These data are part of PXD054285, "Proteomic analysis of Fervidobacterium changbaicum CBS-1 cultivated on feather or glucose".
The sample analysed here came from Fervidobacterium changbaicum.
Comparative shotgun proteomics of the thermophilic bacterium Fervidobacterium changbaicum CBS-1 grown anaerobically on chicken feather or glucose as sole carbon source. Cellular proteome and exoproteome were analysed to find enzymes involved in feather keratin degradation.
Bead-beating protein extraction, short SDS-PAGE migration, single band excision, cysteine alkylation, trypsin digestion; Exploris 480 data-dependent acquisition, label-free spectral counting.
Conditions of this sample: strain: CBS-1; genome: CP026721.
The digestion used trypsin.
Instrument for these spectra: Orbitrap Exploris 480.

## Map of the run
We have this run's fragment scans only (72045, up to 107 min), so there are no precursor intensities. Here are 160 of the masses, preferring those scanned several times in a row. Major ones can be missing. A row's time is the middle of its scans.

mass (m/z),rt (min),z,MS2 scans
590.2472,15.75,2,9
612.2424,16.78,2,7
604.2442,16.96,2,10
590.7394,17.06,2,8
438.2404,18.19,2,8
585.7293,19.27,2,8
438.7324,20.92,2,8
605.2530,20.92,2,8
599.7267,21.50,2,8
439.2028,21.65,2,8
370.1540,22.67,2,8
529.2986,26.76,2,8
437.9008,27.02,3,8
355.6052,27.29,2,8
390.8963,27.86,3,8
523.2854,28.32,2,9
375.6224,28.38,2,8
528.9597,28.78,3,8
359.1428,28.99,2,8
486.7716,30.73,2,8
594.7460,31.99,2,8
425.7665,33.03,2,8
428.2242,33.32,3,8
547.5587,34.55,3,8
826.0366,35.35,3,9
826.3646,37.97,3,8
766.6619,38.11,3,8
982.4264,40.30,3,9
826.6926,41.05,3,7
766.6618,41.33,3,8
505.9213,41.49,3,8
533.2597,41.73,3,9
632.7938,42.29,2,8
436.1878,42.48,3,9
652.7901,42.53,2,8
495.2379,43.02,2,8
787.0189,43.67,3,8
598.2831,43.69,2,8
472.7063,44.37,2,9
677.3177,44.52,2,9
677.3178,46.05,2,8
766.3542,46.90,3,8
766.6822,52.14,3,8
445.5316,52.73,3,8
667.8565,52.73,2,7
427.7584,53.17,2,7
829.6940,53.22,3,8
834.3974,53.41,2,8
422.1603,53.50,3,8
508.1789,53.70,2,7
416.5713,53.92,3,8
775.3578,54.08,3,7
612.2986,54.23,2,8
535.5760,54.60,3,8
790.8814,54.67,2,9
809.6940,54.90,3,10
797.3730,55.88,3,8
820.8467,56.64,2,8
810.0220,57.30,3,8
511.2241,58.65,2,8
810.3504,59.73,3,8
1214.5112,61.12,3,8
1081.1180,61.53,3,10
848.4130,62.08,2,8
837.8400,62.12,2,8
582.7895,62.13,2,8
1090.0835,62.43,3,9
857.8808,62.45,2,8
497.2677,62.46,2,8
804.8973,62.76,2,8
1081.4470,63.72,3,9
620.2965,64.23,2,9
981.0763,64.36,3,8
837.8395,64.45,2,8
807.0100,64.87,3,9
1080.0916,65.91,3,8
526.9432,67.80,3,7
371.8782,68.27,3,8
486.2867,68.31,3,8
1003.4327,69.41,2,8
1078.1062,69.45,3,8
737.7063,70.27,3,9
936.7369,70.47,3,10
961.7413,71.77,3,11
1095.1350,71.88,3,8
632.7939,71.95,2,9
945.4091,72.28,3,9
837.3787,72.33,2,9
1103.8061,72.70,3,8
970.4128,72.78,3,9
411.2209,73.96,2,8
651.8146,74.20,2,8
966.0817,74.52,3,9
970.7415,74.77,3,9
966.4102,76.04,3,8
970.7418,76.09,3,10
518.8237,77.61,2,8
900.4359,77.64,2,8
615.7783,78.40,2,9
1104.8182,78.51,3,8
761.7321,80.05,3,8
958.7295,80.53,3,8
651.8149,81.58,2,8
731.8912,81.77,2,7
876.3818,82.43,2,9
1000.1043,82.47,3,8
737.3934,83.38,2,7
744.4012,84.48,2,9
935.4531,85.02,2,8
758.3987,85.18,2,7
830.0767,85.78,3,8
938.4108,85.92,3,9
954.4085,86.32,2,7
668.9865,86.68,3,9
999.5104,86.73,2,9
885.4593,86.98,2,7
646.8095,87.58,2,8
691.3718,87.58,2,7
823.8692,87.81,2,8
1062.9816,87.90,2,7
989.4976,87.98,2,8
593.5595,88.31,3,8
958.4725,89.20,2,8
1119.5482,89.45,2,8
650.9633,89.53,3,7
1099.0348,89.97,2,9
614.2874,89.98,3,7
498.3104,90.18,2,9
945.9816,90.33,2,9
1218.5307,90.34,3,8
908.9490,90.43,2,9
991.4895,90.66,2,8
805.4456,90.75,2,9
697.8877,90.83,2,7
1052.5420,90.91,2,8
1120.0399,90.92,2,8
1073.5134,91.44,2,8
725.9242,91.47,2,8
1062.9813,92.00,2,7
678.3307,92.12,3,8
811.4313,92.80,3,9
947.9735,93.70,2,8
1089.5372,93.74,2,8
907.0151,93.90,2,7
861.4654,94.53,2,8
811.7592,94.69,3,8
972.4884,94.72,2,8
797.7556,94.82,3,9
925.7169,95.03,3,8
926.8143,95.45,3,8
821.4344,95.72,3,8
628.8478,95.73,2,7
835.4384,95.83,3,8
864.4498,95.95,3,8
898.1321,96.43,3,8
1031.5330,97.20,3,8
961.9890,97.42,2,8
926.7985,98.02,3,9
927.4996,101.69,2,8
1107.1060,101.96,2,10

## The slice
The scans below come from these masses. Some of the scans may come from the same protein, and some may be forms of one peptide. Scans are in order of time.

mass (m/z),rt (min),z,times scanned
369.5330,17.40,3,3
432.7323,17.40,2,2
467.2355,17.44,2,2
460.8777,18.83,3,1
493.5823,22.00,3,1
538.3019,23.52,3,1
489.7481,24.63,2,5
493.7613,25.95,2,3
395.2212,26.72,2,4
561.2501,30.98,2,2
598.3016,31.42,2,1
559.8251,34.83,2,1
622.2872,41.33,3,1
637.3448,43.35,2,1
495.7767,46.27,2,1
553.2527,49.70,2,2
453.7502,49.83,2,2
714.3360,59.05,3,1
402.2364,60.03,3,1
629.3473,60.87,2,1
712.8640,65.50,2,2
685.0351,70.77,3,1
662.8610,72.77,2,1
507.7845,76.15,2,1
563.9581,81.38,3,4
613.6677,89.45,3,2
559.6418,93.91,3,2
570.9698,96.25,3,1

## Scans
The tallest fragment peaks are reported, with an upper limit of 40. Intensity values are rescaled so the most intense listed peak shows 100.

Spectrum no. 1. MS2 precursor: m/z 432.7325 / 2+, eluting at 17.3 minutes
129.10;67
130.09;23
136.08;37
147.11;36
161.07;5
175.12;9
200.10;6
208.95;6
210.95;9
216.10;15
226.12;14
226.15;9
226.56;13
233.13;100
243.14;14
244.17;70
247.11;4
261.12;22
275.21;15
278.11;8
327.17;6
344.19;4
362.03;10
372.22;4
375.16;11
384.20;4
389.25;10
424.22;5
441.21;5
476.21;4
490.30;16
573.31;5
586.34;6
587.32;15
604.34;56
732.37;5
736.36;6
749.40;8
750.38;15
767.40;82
Assignment: PYNTNKK
Match confidence: 99%
Source protein: Peptidase S8 (CBS1_04240, A0ABX5QRB4)
Peak identities: y1 = 147.11, y2 = 275.21, y3 = 389.25, y4 = 490.30, y5 = 604.34, y6 = 767.40, y6 2+ = 384.20, b2 = 261.12, b3 = 375.16, b4 = 476.21, y1-H2O = 129.10, y1-NH3 = 130.09, y3-NH3 = 372.22, y6-H2O = 749.40, y6-NH3 = 750.38, a2 = 233.13, precursor-NH3 2+ = 424.22, internal NT = 216.10, internal NK = 243.14, internal YN = 278.11, internal TNK = 344.19, Imm-Y = 136.08

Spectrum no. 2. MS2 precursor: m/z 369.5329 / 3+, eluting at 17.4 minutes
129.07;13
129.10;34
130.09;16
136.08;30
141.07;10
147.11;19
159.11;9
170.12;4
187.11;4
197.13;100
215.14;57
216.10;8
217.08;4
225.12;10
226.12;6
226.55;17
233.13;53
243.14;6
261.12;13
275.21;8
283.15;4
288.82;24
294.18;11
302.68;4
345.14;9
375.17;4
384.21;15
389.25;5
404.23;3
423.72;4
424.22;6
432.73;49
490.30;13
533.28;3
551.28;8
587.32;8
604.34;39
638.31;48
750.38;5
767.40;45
Compared with scan 1, this peptide measures about 242.13 Da heavier. The peaks in common include that scan's y1, y2, y3, y4, y5, y6 and y6 2+.
Assignment: ELPYNTNKK
Match confidence: 99%
Source protein: Peptidase S8 (CBS1_04240, A0ABX5QRB4)
Peak identities: y1 = 147.11, y2 = 275.21, y3 = 389.25, y4 = 490.30, y5 = 604.34, y5 2+ = 302.68, y6 = 767.40, y6 2+ = 384.21, y7 2+ = 432.73, y7 3+ = 288.82, y1-H2O = 129.10, y1-NH3 = 130.09, y5-NH3 = 587.32, y6-NH3 = 750.38, y7-H2O 2+ = 423.72, y7-NH3 2+ = 424.22, b2-H2O = 225.12, a2 = 215.14, internal NT = 216.10, internal PY-CO = 233.13, internal PY = 261.12, internal PYN = 375.17, Imm-Y = 136.08

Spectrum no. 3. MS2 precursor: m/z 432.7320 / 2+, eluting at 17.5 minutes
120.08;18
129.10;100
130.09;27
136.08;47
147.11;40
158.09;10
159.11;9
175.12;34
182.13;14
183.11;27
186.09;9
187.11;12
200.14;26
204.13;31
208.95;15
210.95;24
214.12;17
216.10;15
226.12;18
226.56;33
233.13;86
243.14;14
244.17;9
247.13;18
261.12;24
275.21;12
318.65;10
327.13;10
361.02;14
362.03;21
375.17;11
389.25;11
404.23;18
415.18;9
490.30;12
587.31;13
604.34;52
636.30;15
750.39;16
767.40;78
Same precursor as scan 1 and at about the same time. The peaks in common include scan 1's b2, b3, y1, y2, y3, y4, y5 and y6.
Assignment: PYNTNKK
Match confidence: 99%
Source protein: Peptidase S8 (CBS1_04240, A0ABX5QRB4)
Peak identities: y1 = 147.11, y2 = 275.21, y3 = 389.25, y4 = 490.30, y5 = 604.34, y6 = 767.40, b2 = 261.12, b3 = 375.17, y1-H2O = 129.10, y1-NH3 = 130.09, y5-NH3 = 587.31, a2 = 233.13, internal NT = 216.10, internal NK = 243.14, Imm-Y = 136.08

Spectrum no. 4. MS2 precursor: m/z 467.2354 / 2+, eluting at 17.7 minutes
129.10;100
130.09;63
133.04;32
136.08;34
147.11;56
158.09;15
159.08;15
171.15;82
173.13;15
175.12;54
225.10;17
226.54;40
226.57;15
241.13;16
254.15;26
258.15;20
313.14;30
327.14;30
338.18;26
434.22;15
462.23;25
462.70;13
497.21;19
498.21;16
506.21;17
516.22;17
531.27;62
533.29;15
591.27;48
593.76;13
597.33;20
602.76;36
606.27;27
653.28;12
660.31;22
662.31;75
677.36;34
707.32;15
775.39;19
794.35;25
Assignment: ASLAETEGR
Match confidence: 99%
Source protein: Keratin, type I cytoskeletal 10 (KRT10, P13645, Homo sapiens) (or a close relative), a common contaminant
Peak identities: y1 = 175.12, y4 = 462.23, y5 = 591.27, y6 = 662.31, y7 = 775.39, b2 = 159.08, y1-NH3 = 158.09, b3-H2O = 254.15

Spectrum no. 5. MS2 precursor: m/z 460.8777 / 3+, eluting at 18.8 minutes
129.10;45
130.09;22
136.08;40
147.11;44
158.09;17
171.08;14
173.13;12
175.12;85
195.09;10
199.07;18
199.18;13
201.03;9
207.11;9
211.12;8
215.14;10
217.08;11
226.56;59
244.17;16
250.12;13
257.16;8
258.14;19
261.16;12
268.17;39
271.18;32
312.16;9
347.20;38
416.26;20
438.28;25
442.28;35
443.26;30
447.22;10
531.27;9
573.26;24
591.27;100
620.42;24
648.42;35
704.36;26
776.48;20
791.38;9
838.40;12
Assignment: NYAGHVEYGEGGK
Match confidence: 50%
Source protein: Dipeptidase PepV (CBS1_03645, A0ABX5QR39), if the peptide is right
Peak identities: y1 = 147.11, y3 = 261.16, y5 = 447.22, y8 = 838.40, y1-H2O = 129.10, y1-NH3 = 130.09, a2 = 250.12, Imm-Y = 136.08

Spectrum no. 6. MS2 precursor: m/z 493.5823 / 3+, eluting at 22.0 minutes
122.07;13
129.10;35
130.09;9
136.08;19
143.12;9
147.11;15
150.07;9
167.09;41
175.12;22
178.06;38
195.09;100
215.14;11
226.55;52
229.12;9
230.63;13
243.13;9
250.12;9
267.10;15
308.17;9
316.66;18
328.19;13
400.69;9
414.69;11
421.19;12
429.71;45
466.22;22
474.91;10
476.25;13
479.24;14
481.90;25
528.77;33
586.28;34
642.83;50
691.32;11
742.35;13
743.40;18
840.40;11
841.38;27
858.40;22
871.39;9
Assignment: GHLDVVPEGDRER
Match confidence: 99%
Source protein: Dipeptidase PepV (CBS1_03645, A0ABX5QR39)
Peak identities: y1 = 175.12, y3 2+ = 230.63, y5 2+ = 316.66, y7 = 858.40, y7 2+ = 429.71, y8 2+ = 479.24, y9 2+ = 528.77, y10 2+ = 586.28, y11 2+ = 642.83, b2 = 195.09, b3 = 308.17, y7-H2O = 840.40, y7-NH3 = 841.38, y7-NH3 2+ = 421.19, a2 = 167.09, internal LD = 229.12, internal LDV = 328.19

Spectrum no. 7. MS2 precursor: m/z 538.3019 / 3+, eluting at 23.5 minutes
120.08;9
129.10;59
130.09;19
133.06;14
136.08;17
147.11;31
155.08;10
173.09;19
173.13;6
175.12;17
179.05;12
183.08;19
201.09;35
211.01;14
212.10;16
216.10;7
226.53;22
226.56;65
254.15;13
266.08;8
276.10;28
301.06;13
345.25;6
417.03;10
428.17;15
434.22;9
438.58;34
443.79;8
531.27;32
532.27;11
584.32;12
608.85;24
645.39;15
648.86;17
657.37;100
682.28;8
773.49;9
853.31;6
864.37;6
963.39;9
Assignment: EAVPNTDIKKGDVVK
Match confidence: 99%
Source protein: Large ribosomal subunit protein uL14 (rplN, A0ABX5QSC5)
Peak identities: y1 = 147.11, y3 = 345.25, y3 2+ = 173.13, y6 = 645.39, y7 = 773.49, y8 2+ = 443.79, y11 2+ = 608.85, y12 2+ = 657.37, y12 3+ = 438.58, b2 = 201.09, y1-H2O = 129.10, y1-NH3 = 130.09, y12-NH3 2+ = 648.86, b2-H2O = 183.08, a2 = 173.09, internal PNTD = 428.17

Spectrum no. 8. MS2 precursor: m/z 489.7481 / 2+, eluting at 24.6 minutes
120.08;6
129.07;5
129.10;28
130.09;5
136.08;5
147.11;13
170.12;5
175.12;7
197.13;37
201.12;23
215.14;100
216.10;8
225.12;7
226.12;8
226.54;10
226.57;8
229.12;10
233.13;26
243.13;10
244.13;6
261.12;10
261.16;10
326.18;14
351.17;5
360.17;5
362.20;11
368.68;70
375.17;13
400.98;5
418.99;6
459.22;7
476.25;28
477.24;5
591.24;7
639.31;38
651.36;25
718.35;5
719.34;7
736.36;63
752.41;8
Relative to scan 2, the neutral mass is about 128.10 Da lighter. The peaks in common include scan 2's y1. Moved by the same mass, divided by the ion's charge: that scan's y3 to 261.16 (y2 here), y4 to 362.20 (y3 here), y5 to 476.25 (y4 here), y6 to 639.31 (y5 here), y7 2+ to 368.68 (y6 2+ here).
Assignment: ELPYNTNK
Match confidence: 99%
Source protein: Peptidase S8 (CBS1_04240, A0ABX5QRB4)
Peak identities: y1 = 147.11, y2 = 261.16, y3 = 362.20, y4 = 476.25, y5 = 639.31, y6 = 736.36, y6 2+ = 368.68, b2 = 243.13, b6 = 718.35, y1-H2O = 129.10, y1-NH3 = 130.09, y2-NH3 = 244.13, y4-NH3 = 459.22, y6-NH3 = 719.34, y6-NH3 2+ = 360.17, b2-H2O = 225.12, a2 = 215.14, internal NT = 216.10, internal PY-CO = 233.13, internal PY = 261.12, internal PYN = 375.17, Imm-Y = 136.08

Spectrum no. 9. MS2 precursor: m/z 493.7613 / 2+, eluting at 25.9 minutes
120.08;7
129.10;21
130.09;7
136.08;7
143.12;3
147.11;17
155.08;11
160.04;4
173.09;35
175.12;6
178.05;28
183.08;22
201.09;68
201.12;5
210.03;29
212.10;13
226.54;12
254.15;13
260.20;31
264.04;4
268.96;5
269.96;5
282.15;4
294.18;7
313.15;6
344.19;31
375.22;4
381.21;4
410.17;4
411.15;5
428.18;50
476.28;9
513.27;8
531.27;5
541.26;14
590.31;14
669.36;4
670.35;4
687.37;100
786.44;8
Relative to scan 7, this peptide measures about 626.38 Da lighter. Recurring here: that scan's b2 and y1. Shifted by that mass, divided by the ion's charge: that scan's y12 2+ to 344.19 (y6 2+ here).
Assignment: EAVPNTDIK
Match confidence: 99%
Source protein: Large ribosomal subunit protein uL14 (rplN, A0ABX5QSC5)
Peak identities: y1 = 147.11, y2 = 260.20, y3 = 375.22, y4 = 476.28, y5 = 590.31, y6 = 687.37, y6 2+ = 344.19, y7 = 786.44, b2 = 201.09, y1-H2O = 129.10, y1-NH3 = 130.09, y6-H2O = 669.36, b2-H2O = 183.08, b3-H2O = 282.15, a2 = 173.09, internal PN = 212.10, internal PNT = 313.15, internal PNTD = 428.18, internal PNTDI = 541.26

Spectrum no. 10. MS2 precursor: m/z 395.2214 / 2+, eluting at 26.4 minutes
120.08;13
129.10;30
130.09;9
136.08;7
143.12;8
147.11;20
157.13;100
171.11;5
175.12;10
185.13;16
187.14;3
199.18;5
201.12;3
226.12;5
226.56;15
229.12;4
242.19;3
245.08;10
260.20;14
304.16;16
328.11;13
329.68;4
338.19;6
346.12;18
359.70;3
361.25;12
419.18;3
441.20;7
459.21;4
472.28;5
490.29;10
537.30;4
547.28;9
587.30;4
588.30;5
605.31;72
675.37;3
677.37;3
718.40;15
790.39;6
Assignment: ALDETLK
Match confidence: 99%
Source protein: Dipeptidase PepV (CBS1_03645, A0ABX5QR39)
Peak identities: y1 = 147.11, y2 = 260.20, y3 = 361.25, y4 = 490.29, y5 = 605.31, y6 = 718.40, y6 2+ = 359.70, b2 = 185.13, y1-H2O = 129.10, y1-NH3 = 130.09, y2-H2O = 242.19, y4-H2O = 472.28, y5-H2O = 587.30, a2 = 157.13, internal LD-CO = 201.12, internal LD = 229.12, internal DE = 245.08, internal DET-H2O = 328.11, internal DET = 346.12

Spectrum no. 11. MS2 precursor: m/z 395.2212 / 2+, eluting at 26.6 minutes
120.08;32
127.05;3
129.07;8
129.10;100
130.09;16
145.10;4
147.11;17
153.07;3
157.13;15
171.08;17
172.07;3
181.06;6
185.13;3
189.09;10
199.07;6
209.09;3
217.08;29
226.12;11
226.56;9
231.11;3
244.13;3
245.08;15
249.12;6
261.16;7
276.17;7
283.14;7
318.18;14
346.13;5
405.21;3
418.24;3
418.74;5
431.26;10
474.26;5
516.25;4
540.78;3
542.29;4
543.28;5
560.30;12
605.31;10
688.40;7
The same precursor as scan 10 and at about the same time. Shared peaks include that scan's b2, y1 and y5.
Assignment: ALDETLK
Match confidence: 70%
Source protein: Dipeptidase PepV (CBS1_03645, A0ABX5QR39), if the peptide is right
Peak identities: y1 = 147.11, y5 = 605.31, b2 = 185.13, y1-H2O = 129.10, y1-NH3 = 130.09, a2 = 157.13
Likely interfering peptide: TDEFKELGNK, charge 3, m/z 394.20; its peaks: b2 = 217.08, y2 = 261.16, y3 = 318.18, b3 = 346.13, y4 = 431.26, y5 = 560.30, y6 = 688.40

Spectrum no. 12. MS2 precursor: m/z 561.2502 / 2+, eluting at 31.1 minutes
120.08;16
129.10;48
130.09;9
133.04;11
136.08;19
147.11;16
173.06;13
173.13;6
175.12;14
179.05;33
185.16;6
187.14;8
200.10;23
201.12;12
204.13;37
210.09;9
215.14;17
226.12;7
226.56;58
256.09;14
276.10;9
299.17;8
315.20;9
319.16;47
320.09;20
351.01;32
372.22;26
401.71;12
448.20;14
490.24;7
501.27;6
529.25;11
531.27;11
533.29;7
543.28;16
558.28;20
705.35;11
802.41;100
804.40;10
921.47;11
Assignment: DGM[Oxidation]PFGEGPAK
Match confidence: 99%
Source protein: Dipeptidase PepV (CBS1_03645, A0ABX5QR39)
Peak identities: y1 = 147.11, y3 = 315.20, y4 = 372.22, y5 = 501.27, y6 = 558.28, y7 = 705.35, y8 = 802.41, y8 2+ = 401.71, b2 = 173.06, b3 = 320.09, y1-H2O = 129.10, y1-NH3 = 130.09, y2-NH3 = 201.12, b3-CH4SO = 256.09, precursor-CH4SO 2+ = 529.25, internal GPA = 226.12, Imm-F = 120.08

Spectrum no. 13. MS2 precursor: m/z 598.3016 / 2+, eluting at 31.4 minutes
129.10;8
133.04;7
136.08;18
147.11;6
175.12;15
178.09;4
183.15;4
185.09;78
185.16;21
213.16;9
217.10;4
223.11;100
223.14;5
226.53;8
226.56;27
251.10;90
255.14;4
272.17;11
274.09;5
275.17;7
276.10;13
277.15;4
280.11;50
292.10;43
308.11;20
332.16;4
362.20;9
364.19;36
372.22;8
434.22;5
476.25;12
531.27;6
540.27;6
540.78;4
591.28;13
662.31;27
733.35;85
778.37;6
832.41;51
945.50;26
Assignment: SYLVAADNSGAK
Match confidence: 99%
Source protein: Large ribosomal subunit protein uL14 (rplN, A0ABX5QSC5)
Peak identities: y1 = 147.11, y3 = 275.17, y4 = 362.20, y5 = 476.25, y6 = 591.28, y7 = 662.31, y8 = 733.35, y9 = 832.41, y10 = 945.50, b2 = 251.10, b3 = 364.19, y1-H2O = 129.10, a2 = 223.11, internal LV-CO = 185.16, internal LV = 213.16, internal YL = 277.15, Imm-Y = 136.08

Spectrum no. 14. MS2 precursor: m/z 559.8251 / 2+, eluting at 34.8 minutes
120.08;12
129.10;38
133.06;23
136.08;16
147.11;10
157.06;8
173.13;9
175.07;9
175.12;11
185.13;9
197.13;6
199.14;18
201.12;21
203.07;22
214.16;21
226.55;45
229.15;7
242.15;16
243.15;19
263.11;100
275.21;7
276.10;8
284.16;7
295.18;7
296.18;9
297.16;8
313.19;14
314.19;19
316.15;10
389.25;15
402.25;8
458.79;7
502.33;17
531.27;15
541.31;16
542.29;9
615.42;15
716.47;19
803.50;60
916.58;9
Assignment: SDISTIINKK
Match confidence: 99%
Source protein: Dipeptidase PepV (CBS1_03645, A0ABX5QR39)
Peak identities: y1 = 147.11, y2 = 275.21, y3 = 389.25, y4 = 502.33, y5 = 615.42, y6 = 716.47, y7 = 803.50, y7 2+ = 402.25, y8 = 916.58, y8 2+ = 458.79, b2 = 203.07, b3 = 316.15, y1-H2O = 129.10, a2 = 175.07

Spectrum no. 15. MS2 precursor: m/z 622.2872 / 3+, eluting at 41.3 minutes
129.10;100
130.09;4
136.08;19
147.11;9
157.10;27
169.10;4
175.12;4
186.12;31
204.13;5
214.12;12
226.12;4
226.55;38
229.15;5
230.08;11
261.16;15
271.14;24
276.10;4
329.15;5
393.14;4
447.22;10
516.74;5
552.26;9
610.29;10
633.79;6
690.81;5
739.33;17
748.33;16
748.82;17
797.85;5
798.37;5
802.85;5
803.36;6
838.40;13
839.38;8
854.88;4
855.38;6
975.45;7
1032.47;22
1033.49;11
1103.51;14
Assignment: GVNVDNYAGHVEYGEGGK
Match confidence: 99%
Source protein: Dipeptidase PepV (CBS1_03645, A0ABX5QR39)
Peak identities: y1 = 147.11, y2 = 204.13, y3 = 261.16, y5 = 447.22, y6 = 610.29, y7 = 739.33, y8 = 838.40, y9 = 975.45, y10 = 1032.47, y10 2+ = 516.74, y11 = 1103.51, y11 2+ = 552.26, y12 2+ = 633.79, y13 2+ = 690.81, y14 2+ = 748.33, y15 2+ = 797.85, y16 2+ = 854.88, b2 = 157.10, b3 = 271.14, b15 2+ = 802.85, y1-NH3 = 130.09, y2-H2O = 186.12, a2 = 129.10, internal VN = 214.12, internal DN = 230.08, internal NVD = 329.15, internal DNY = 393.14, Imm-Y = 136.08, y16 2+ isotope = 855.38

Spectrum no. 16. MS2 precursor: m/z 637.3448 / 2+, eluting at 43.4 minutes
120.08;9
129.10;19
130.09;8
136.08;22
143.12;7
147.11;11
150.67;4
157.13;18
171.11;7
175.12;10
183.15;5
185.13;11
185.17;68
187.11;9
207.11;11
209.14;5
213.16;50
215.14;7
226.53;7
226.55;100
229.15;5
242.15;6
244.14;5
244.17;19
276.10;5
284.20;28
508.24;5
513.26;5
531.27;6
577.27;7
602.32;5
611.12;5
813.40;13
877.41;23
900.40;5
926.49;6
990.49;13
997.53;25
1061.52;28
Assignment: VIAINSVM[Oxidation]GEPK
Match confidence: 99%
Source protein: Dipeptidase PepV (CBS1_03645, A0ABX5QR39)
Peak identities: y1 = 147.11, y2 = 244.17, y5 = 577.27, y8 = 877.41, y9 = 990.49, y10 2+ = 531.27, b2 = 213.16, b3 = 284.20, y1-H2O = 129.10, y1-NH3 = 130.09, y10-CH4SO = 997.53, a2 = 185.17, internal IA-CO = 157.13, internal IA = 185.13, internal SV = 187.11

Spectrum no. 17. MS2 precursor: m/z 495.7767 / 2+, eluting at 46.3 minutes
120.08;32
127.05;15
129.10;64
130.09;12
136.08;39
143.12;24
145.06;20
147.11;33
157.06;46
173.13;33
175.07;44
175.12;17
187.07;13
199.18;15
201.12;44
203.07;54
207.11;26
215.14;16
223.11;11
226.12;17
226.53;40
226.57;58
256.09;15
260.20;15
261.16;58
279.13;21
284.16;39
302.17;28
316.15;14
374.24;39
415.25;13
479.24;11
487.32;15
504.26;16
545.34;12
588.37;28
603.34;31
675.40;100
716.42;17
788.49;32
Relative to scan 14, this peptide measures about 128.10 Da lighter. The peaks in common include scan 14's b2, b3 and y1. Shifted by that mass: scan 14's y3 to 261.16 (y2 here), y4 to 374.24 (y3 here), y5 to 487.32 (y4 here), y6 to 588.37 (y5 here), y7 to 675.40 (y6 here).
Assignment: SDISTIINK
Match confidence: 99%
Source protein: Dipeptidase PepV (CBS1_03645, A0ABX5QR39)
Peak identities: y1 = 147.11, y2 = 261.16, y3 = 374.24, y4 = 487.32, y5 = 588.37, y6 = 675.40, y7 = 788.49, b2 = 203.07, b3 = 316.15, y1-H2O = 129.10, y1-NH3 = 130.09, a2 = 175.07, internal IST-H2O = 284.16, internal IST = 302.17, internal ISTI = 415.25

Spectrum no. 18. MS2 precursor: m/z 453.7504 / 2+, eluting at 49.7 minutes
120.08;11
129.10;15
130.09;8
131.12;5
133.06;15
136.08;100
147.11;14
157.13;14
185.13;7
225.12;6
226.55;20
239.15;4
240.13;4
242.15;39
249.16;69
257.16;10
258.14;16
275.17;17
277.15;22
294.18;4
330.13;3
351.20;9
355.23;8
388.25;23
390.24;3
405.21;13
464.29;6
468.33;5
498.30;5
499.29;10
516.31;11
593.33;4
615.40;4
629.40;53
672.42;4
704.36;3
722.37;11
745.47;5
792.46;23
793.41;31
Assignment: IAEELGFK
Match confidence: 99%
Source protein: Dipeptidase PepV (CBS1_03645, A0ABX5QR39)
Peak identities: y1 = 147.11, y2 = 294.18, y3 = 351.20, y4 = 464.29, y5 = 593.33, y6 = 722.37, y7 = 793.41, b2 = 185.13, y1-H2O = 129.10, y1-NH3 = 130.09, y2-NH3 = 277.15, y6-H2O = 704.36, a2 = 157.13, internal AEE = 330.13, Imm-F = 120.08
Likely interfering peptide: LYIQIQK, charge 2, m/z 453.28; its peaks: y2 = 275.17, y3 = 388.25, b3 = 390.24, y4 = 516.31, y5 = 629.40, y6 = 792.46

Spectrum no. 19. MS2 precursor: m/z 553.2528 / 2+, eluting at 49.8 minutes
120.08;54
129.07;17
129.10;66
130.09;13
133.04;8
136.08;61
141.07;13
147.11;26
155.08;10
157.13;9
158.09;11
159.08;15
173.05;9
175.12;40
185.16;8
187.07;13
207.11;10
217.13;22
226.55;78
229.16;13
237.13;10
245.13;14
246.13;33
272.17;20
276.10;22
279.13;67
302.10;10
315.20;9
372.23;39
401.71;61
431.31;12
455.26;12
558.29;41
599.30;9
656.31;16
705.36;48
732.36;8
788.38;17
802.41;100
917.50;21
Compared with scan 12, this peptide measures about 15.99 Da lighter. Shared peaks include scan 12's b2, y1, y3, y4, y6, y7, y8 and y8 2+.
Assignment: DGMPFGEGPAK
Match confidence: 99%
Source protein: Dipeptidase PepV (CBS1_03645, A0ABX5QR39)
Peak identities: y1 = 147.11, y3 = 315.20, y4 = 372.23, y6 = 558.29, y7 = 705.36, y8 = 802.41, y8 2+ = 401.71, b2 = 173.05, y1-H2O = 129.10, y1-NH3 = 130.09, a3 = 276.10, Imm-F = 120.08

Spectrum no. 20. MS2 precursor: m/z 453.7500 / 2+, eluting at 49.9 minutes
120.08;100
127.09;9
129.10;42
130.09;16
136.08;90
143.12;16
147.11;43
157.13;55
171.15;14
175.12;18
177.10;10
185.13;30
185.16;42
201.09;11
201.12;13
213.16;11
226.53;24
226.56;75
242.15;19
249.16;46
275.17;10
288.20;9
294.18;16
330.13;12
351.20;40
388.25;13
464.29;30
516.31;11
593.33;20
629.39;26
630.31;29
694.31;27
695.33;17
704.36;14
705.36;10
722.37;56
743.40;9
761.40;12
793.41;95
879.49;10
Same precursor as scan 18 and at about the same time. The peaks in common include that scan's b2, y1, y2, y3, y4, y5, y6 and y7.
Assignment: IAEELGFK
Match confidence: 99%
Source protein: Dipeptidase PepV (CBS1_03645, A0ABX5QR39)
Peak identities: y1 = 147.11, y2 = 294.18, y3 = 351.20, y4 = 464.29, y5 = 593.33, y6 = 722.37, y7 = 793.41, b2 = 185.13, y1-H2O = 129.10, y1-NH3 = 130.09, y6-H2O = 704.36, a2 = 157.13, internal AE = 201.09, internal AEE = 330.13, Imm-F = 120.08

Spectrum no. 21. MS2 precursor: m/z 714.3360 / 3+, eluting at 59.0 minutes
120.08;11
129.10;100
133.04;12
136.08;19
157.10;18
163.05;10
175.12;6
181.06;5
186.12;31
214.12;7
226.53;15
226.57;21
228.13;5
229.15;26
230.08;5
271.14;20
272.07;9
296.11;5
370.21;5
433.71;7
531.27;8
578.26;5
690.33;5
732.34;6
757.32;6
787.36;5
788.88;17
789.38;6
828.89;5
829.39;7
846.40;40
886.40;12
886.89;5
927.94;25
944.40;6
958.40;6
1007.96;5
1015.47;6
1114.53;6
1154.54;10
Against scan 15, this peptide measures about 276.15 Da heavier. Recurring here: scan 15's b2 and b3. Shifted by that mass, divided by the ion's charge: that scan's y7 to 1015.47 (y9 here), y8 to 1114.53 (y10 here), y11 2+ to 690.33 (y13 2+ here), y13 2+ to 828.89 (y15 2+ here), y14 2+ to 886.40 (y16 2+ here).
Assignment: GVNVDNYAGHVEYGEGGKLY
Match confidence: 90%
Source protein: Dipeptidase PepV (CBS1_03645, A0ABX5QR39)
Peak identities: y9 = 1015.47, y10 = 1114.53, y13 2+ = 690.33, y15 2+ = 828.89, y16 2+ = 886.40, b2 = 157.10, b3 = 271.14, b4 = 370.21, a2 = 129.10, Imm-Y = 136.08

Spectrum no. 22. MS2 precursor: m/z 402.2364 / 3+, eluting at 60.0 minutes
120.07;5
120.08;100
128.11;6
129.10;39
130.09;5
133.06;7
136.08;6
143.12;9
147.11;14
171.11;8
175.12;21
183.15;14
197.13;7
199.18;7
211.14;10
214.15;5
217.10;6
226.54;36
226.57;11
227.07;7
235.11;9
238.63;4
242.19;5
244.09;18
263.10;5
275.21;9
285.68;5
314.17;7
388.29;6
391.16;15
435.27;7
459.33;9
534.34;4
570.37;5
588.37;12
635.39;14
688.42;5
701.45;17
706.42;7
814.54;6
Assignment: FDQILEALKK
Match confidence: 99%
Source protein: Dipeptidase PepV (CBS1_03645, A0ABX5QR39)
Peak identities: y1 = 147.11, y2 = 275.21, y3 = 388.29, y4 = 459.33, y5 = 588.37, y6 = 701.45, y7 = 814.54, b2 = 263.10, b3 = 391.16, y1-H2O = 129.10, y1-NH3 = 130.09, y5-H2O 2+ = 285.68, a2 = 235.11, internal LK = 242.19, internal DQ = 244.09, internal LEA = 314.17, Imm-F = 120.08

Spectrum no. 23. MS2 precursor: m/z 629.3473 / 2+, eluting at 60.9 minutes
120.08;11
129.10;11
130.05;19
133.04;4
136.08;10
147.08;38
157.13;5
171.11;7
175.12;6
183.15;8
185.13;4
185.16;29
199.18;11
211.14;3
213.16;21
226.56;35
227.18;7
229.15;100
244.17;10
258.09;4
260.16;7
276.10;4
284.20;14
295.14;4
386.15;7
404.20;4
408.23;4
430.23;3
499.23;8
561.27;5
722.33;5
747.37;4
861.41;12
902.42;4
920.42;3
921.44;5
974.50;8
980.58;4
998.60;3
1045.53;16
Relative to scan 16, the neutral mass is about 15.99 Da lighter. The peaks in common include that scan's b2, b3 and y2. Moved by the same mass: scan 16's y5 to 561.27, y8 to 861.41, y9 to 974.50.
Assignment: VIAINSVMGEPK
Match confidence: 99%
Source protein: Dipeptidase PepV (CBS1_03645, A0ABX5QR39)
Peak identities: y2 = 244.17, y4 = 430.23, y5 = 561.27, y7 = 747.37, y8 = 861.41, y9 = 974.50, y10 = 1045.53, b2 = 213.16, b3 = 284.20, y1-H2O = 129.10, a2 = 185.16

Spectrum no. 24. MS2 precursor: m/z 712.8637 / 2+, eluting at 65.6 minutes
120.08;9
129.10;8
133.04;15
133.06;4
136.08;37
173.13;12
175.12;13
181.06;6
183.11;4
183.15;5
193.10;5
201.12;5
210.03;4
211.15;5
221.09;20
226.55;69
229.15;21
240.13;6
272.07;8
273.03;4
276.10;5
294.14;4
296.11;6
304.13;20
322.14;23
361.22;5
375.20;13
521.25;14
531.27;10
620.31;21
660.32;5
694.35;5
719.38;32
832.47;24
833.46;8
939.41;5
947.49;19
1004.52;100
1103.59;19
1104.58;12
Assignment: YGTVGDIVVC[Carbamidomethyl]SVR
Match confidence: 99%
Source protein: Large ribosomal subunit protein uL14 (rplN, A0ABX5QSC5)
Peak identities: y1 = 175.12, y3 = 361.22, y4 = 521.25, y5 = 620.31, y6 = 719.38, y7 = 832.47, y8 = 947.49, y9 = 1004.52, y10 = 1103.59, b2 = 221.09, b3 = 322.14, b3-H2O = 304.13, a2 = 193.10, a3 = 294.14, internal TV-CO = 173.13, internal TV-H2O = 183.11, internal TV = 201.12, Imm-C(cam) = 133.04, Imm-Y = 136.08

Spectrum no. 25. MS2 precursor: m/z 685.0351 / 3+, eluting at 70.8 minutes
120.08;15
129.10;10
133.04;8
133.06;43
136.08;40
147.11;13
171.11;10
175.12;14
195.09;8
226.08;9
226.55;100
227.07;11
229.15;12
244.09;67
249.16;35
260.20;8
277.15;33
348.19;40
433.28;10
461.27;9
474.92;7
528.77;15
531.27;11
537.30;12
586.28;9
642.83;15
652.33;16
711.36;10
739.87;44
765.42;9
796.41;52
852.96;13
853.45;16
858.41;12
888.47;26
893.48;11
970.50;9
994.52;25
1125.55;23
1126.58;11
Assignment: LYAILGHLDVVPEGDRER selected as M+1
Match confidence: 99%
Source protein: Dipeptidase PepV (CBS1_03645, A0ABX5QR39)
Peak identities: y1 = 175.12, y7 = 858.41, y9 2+ = 528.77, y11 2+ = 642.83, y12 2+ = 711.36, y13 2+ = 739.87, y14 2+ = 796.41, y15 2+ = 852.96, y16 2+ = 888.47, b2 = 277.15, b3 = 348.19, b4 = 461.27, a2 = 249.16, a4 = 433.28, internal LG = 171.11, internal GH = 195.09, Imm-Y = 136.08, y15 2+ isotope = 853.45

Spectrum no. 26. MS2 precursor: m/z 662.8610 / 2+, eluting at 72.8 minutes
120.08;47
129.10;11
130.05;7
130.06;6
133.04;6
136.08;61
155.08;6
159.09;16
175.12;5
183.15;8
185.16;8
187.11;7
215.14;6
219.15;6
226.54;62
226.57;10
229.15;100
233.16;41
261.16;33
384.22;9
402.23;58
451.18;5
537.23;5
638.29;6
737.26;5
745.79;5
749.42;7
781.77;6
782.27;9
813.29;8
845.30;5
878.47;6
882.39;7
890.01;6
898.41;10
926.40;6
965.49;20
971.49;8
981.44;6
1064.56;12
Assignment: LFVSEYALPGTK
Match confidence: 90%
Source protein: Class II aldolase/adducin family protein (CBS1_01820, A0ABX5QVB0)
Peak identities: y4 = 402.23, y7 = 749.42, y9 = 965.49, y10 = 1064.56, b2 = 261.16, y1-H2O = 129.10, y4-H2O = 384.22, a2 = 233.16, internal PG = 155.08, internal VS = 187.11, internal SEYA = 451.18, Imm-F = 120.08, Imm-Y = 136.08

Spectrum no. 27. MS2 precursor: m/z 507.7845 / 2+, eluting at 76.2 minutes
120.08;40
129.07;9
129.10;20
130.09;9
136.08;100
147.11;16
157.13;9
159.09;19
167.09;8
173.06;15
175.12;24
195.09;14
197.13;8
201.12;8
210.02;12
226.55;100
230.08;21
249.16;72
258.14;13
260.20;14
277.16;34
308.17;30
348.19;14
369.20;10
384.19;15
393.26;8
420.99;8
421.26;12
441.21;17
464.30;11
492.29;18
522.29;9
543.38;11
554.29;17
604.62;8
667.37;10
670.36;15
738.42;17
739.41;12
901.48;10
Assignment: LYAILGHLD
Match confidence: 99%
Source protein: Dipeptidase PepV (CBS1_03645, A0ABX5QR39)
Peak identities: y3 = 384.19, y4 = 441.21, y5 = 554.29, y6 = 667.37, y7 = 738.42, y8 = 901.48, b2 = 277.16, b3 = 348.19, a2 = 249.16, internal LGH = 308.17, internal ILGH = 421.26, Imm-Y = 136.08

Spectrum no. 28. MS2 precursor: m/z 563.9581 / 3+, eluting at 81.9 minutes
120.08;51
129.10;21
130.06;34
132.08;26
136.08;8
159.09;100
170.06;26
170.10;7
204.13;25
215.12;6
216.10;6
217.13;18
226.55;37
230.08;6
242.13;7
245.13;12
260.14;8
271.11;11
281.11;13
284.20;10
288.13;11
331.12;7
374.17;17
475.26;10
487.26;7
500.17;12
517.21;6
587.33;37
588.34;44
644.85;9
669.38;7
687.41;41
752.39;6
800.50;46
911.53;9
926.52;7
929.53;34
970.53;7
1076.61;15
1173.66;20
Assignment: WTNDPFELVIRDGK
Match confidence: 99%
Source protein: Dipeptidase PepV (CBS1_03645, A0ABX5QR39)
Peak identities: y2 = 204.13, y4 = 475.26, y5 = 588.34, y6 = 687.41, y7 = 800.50, y8 = 929.53, y9 = 1076.61, y10 = 1173.66, y10 2+ = 587.33, y11 2+ = 644.85, y13 2+ = 752.39, b2 = 288.13, b4 = 517.21, y1-H2O = 129.10, y8-H2O = 911.53, b4-NH3 = 500.17, a2 = 260.14, internal TN = 216.10, internal PF-CO = 217.13, internal ND = 230.08, internal PF = 245.13, internal TND = 331.12, internal PFE = 374.17, internal PFEL = 487.26, Imm-F = 120.08, Imm-W = 159.09

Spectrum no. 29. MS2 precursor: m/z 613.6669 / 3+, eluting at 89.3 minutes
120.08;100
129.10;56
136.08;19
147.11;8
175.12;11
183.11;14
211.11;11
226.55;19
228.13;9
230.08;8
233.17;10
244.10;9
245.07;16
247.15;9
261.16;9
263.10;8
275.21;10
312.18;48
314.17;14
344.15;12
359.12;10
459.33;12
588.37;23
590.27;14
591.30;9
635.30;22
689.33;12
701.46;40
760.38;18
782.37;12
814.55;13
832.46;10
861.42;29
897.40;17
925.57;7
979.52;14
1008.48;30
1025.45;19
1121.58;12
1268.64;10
Compared with scan 22, this peptide measures about 634.29 Da heavier. Shared peaks include scan 22's y1, y2, y4, y5, y6 and y7. Shifted by that mass: scan 22's b2 to 897.40 (b7 here), b3 to 1025.45 (b8 here).
Assignment: KVDEYFDQILEALKK
Match confidence: 99%
Source protein: Dipeptidase PepV (CBS1_03645, A0ABX5QR39)
Peak identities: y1 = 147.11, y2 = 275.21, y4 = 459.33, y5 = 588.37, y6 = 701.46, y7 = 814.55, b5 = 635.30, b6 = 782.37, b7 = 897.40, b8 = 1025.45, y1-H2O = 129.10, y8-NH3 = 925.57, internal DQ = 244.10, internal DE = 245.07, internal FD = 263.10, internal LEA = 314.17, internal VDE = 344.15, Imm-F = 120.08, Imm-Y = 136.08
Likely interfering peptide: LNDEVFLFTAVYDHR, charge 3, m/z 613.64; its peaks: y1 = 175.12, b2 = 228.13, y2 = 312.18, y4 = 590.27, y5 = 689.33, y6 = 760.38, y7 = 861.42, y8 = 1008.48, y9 = 1121.58, y10 = 1268.64

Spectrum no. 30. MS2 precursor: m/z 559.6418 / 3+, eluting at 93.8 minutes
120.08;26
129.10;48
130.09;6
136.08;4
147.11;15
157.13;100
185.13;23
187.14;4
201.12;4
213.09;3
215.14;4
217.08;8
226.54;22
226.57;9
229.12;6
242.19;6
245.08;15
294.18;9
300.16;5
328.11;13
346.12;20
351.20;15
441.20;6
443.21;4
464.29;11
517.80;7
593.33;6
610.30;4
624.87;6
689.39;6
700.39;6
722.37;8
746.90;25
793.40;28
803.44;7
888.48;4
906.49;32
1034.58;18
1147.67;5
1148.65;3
Compared with scan 18, this peptide measures about 770.42 Da heavier. Recurring here: that scan's y1, y2, y3, y4, y5, y6 and y7.
Assignment: ALDETLKIAEELGFK
Match confidence: 99%
Source protein: Dipeptidase PepV (CBS1_03645, A0ABX5QR39)
Peak identities: y1 = 147.11, y2 = 294.18, y3 = 351.20, y4 = 464.29, y5 = 593.33, y6 = 722.37, y7 = 793.40, y8 = 906.49, y9 = 1034.58, y9 2+ = 517.80, y10 = 1147.67, y11 2+ = 624.87, y12 2+ = 689.39, y13 2+ = 746.90, y14 2+ = 803.44, b2 = 185.13, b3 = 300.16, y1-H2O = 129.10, y1-NH3 = 130.09, y8-H2O = 888.48, a2 = 157.13, internal TL-CO = 187.14, internal LD-CO = 201.12, internal TL = 215.14, internal DE-CO = 217.08, internal LD = 229.12, internal LK = 242.19, internal DE = 245.08, internal DET-H2O = 328.11, internal DET = 346.12, internal IAEE = 443.21, Imm-F = 120.08

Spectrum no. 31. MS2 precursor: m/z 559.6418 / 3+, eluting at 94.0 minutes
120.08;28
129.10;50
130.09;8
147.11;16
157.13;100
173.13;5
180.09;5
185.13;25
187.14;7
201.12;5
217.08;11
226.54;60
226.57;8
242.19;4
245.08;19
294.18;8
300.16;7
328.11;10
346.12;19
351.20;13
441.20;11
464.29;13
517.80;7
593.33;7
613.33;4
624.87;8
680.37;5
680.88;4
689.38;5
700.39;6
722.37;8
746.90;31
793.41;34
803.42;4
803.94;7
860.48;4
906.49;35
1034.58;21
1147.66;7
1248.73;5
The same precursor as scan 30 and at about the same time. Shared peaks include that scan's y7, y8, y9, y9 2+, y10, y11 2+, y12 2+ and y13 2+.
Assignment: ALDETLKIAEELGFK
Match confidence: 99%
Source protein: Dipeptidase PepV (CBS1_03645, A0ABX5QR39)
Peak identities: y1 = 147.11, y2 = 294.18, y3 = 351.20, y4 = 464.29, y5 = 593.33, y6 = 722.37, y7 = 793.41, y8 = 906.49, y9 = 1034.58, y9 2+ = 517.80, y10 = 1147.66, y11 = 1248.73, y11 2+ = 624.87, y12 2+ = 689.38, y13 2+ = 746.90, b2 = 185.13, b3 = 300.16, y1-H2O = 129.10, y1-NH3 = 130.09, y12-H2O 2+ = 680.37, y12-NH3 2+ = 680.88, a2 = 157.13, internal DE-CO = 217.08, internal LK = 242.19, internal DE = 245.08, internal DET-H2O = 328.11, internal DET = 346.12, Imm-F = 120.08

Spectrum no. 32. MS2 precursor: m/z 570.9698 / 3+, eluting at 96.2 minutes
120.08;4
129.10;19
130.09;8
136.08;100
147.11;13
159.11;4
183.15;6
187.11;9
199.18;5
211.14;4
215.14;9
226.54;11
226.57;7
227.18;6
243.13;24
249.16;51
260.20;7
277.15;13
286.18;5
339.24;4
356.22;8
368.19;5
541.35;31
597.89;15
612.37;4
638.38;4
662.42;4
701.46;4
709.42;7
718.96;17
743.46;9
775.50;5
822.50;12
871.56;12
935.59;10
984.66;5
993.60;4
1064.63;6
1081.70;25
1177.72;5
Assignment: VDEYFDQILEALKK
Match confidence: 60%
Source protein: Dipeptidase PepV (CBS1_03645, A0ABX5QR39), if the peptide is right
Peak identities: y1 = 147.11, y6 = 701.46, y1-H2O = 129.10, y1-NH3 = 130.09, y5-NH3 2+ = 286.18, a2 = 187.11, internal ILE = 356.22, Imm-F = 120.08, Imm-Y = 136.08

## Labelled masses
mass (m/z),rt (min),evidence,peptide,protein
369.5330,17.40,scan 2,ELPYNTNKK,Peptidase S8 (A0ABX5QRB4)
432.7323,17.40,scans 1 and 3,PYNTNKK,Peptidase S8 (A0ABX5QRB4)
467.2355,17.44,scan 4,ASLAETEGR,"KRT10 of Homo sapiens (or a close relative), a contaminant"
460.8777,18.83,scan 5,NYAGHVEYGEGGK (uncertain),"Dipeptidase PepV (A0ABX5QR39), if the peptide is right"
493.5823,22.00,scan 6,GHLDVVPEGDRER,Dipeptidase PepV (A0ABX5QR39)
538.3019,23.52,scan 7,EAVPNTDIKKGDVVK,rplN
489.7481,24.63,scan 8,ELPYNTNK,Peptidase S8 (A0ABX5QRB4)
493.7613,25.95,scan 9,EAVPNTDIK,rplN
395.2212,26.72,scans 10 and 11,ALDETLK,Dipeptidase PepV (A0ABX5QR39)
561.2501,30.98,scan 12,DGM[Oxidation]PFGEGPAK,Dipeptidase PepV (A0ABX5QR39)
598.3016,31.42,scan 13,SYLVAADNSGAK,rplN
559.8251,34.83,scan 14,SDISTIINKK,Dipeptidase PepV (A0ABX5QR39)
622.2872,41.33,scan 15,GVNVDNYAGHVEYGEGGK,Dipeptidase PepV (A0ABX5QR39)
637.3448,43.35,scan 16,VIAINSVM[Oxidation]GEPK,Dipeptidase PepV (A0ABX5QR39)
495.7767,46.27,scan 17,SDISTIINK,Dipeptidase PepV (A0ABX5QR39)
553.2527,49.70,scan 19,DGMPFGEGPAK,Dipeptidase PepV (A0ABX5QR39)
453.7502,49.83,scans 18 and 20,IAEELGFK,Dipeptidase PepV (A0ABX5QR39)
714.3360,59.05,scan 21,GVNVDNYAGHVEYGEGGKLY,Dipeptidase PepV (A0ABX5QR39)
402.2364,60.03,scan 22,FDQILEALKK,Dipeptidase PepV (A0ABX5QR39)
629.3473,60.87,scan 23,VIAINSVMGEPK,Dipeptidase PepV (A0ABX5QR39)
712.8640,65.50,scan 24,YGTVGDIVVC[Carbamidomethyl]SVR,rplN
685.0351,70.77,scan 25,LYAILGHLDVVPEGDRER selected as M+1,Dipeptidase PepV (A0ABX5QR39)
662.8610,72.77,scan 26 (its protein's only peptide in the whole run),LFVSEYALPGTK,Class II aldolase/adducin family protein (A0ABX5QVB0) (rests on one peptide)
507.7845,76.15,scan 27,LYAILGHLD,Dipeptidase PepV (A0ABX5QR39)
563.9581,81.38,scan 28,WTNDPFELVIRDGK,Dipeptidase PepV (A0ABX5QR39)
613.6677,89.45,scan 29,KVDEYFDQILEALKK,Dipeptidase PepV (A0ABX5QR39)
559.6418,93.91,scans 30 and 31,ALDETLKIAEELGFK,Dipeptidase PepV (A0ABX5QR39)
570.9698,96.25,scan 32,VDEYFDQILEALKK (uncertain),"Dipeptidase PepV (A0ABX5QR39), if the peptide is right"

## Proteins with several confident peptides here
- Scans 1, 2, 3 and 8: 3 peptides of Peptidase S8 (CBS1_04240, A0ABX5QRB4). These scans cover residues 601-609 of its 686 residues.
- Scans 6, 10, 12, 14, 15, 16, 17, 18, 19, 20, 21, 22, 23, 25, 27, 28, 29, 30 and 31: 15 peptides of Dipeptidase PepV (CBS1_03645, A0ABX5QR39). These scans cover residues 2-113 of its 463 residues. Scans 5, 11 and 32 may belong here too.
- Scans 7, 9, 13 and 24: 4 peptides of Large ribosomal subunit protein uL14 (rplN, A0ABX5QSC5). These scans cover residues 6-17 and 32-59 of its 122 residues.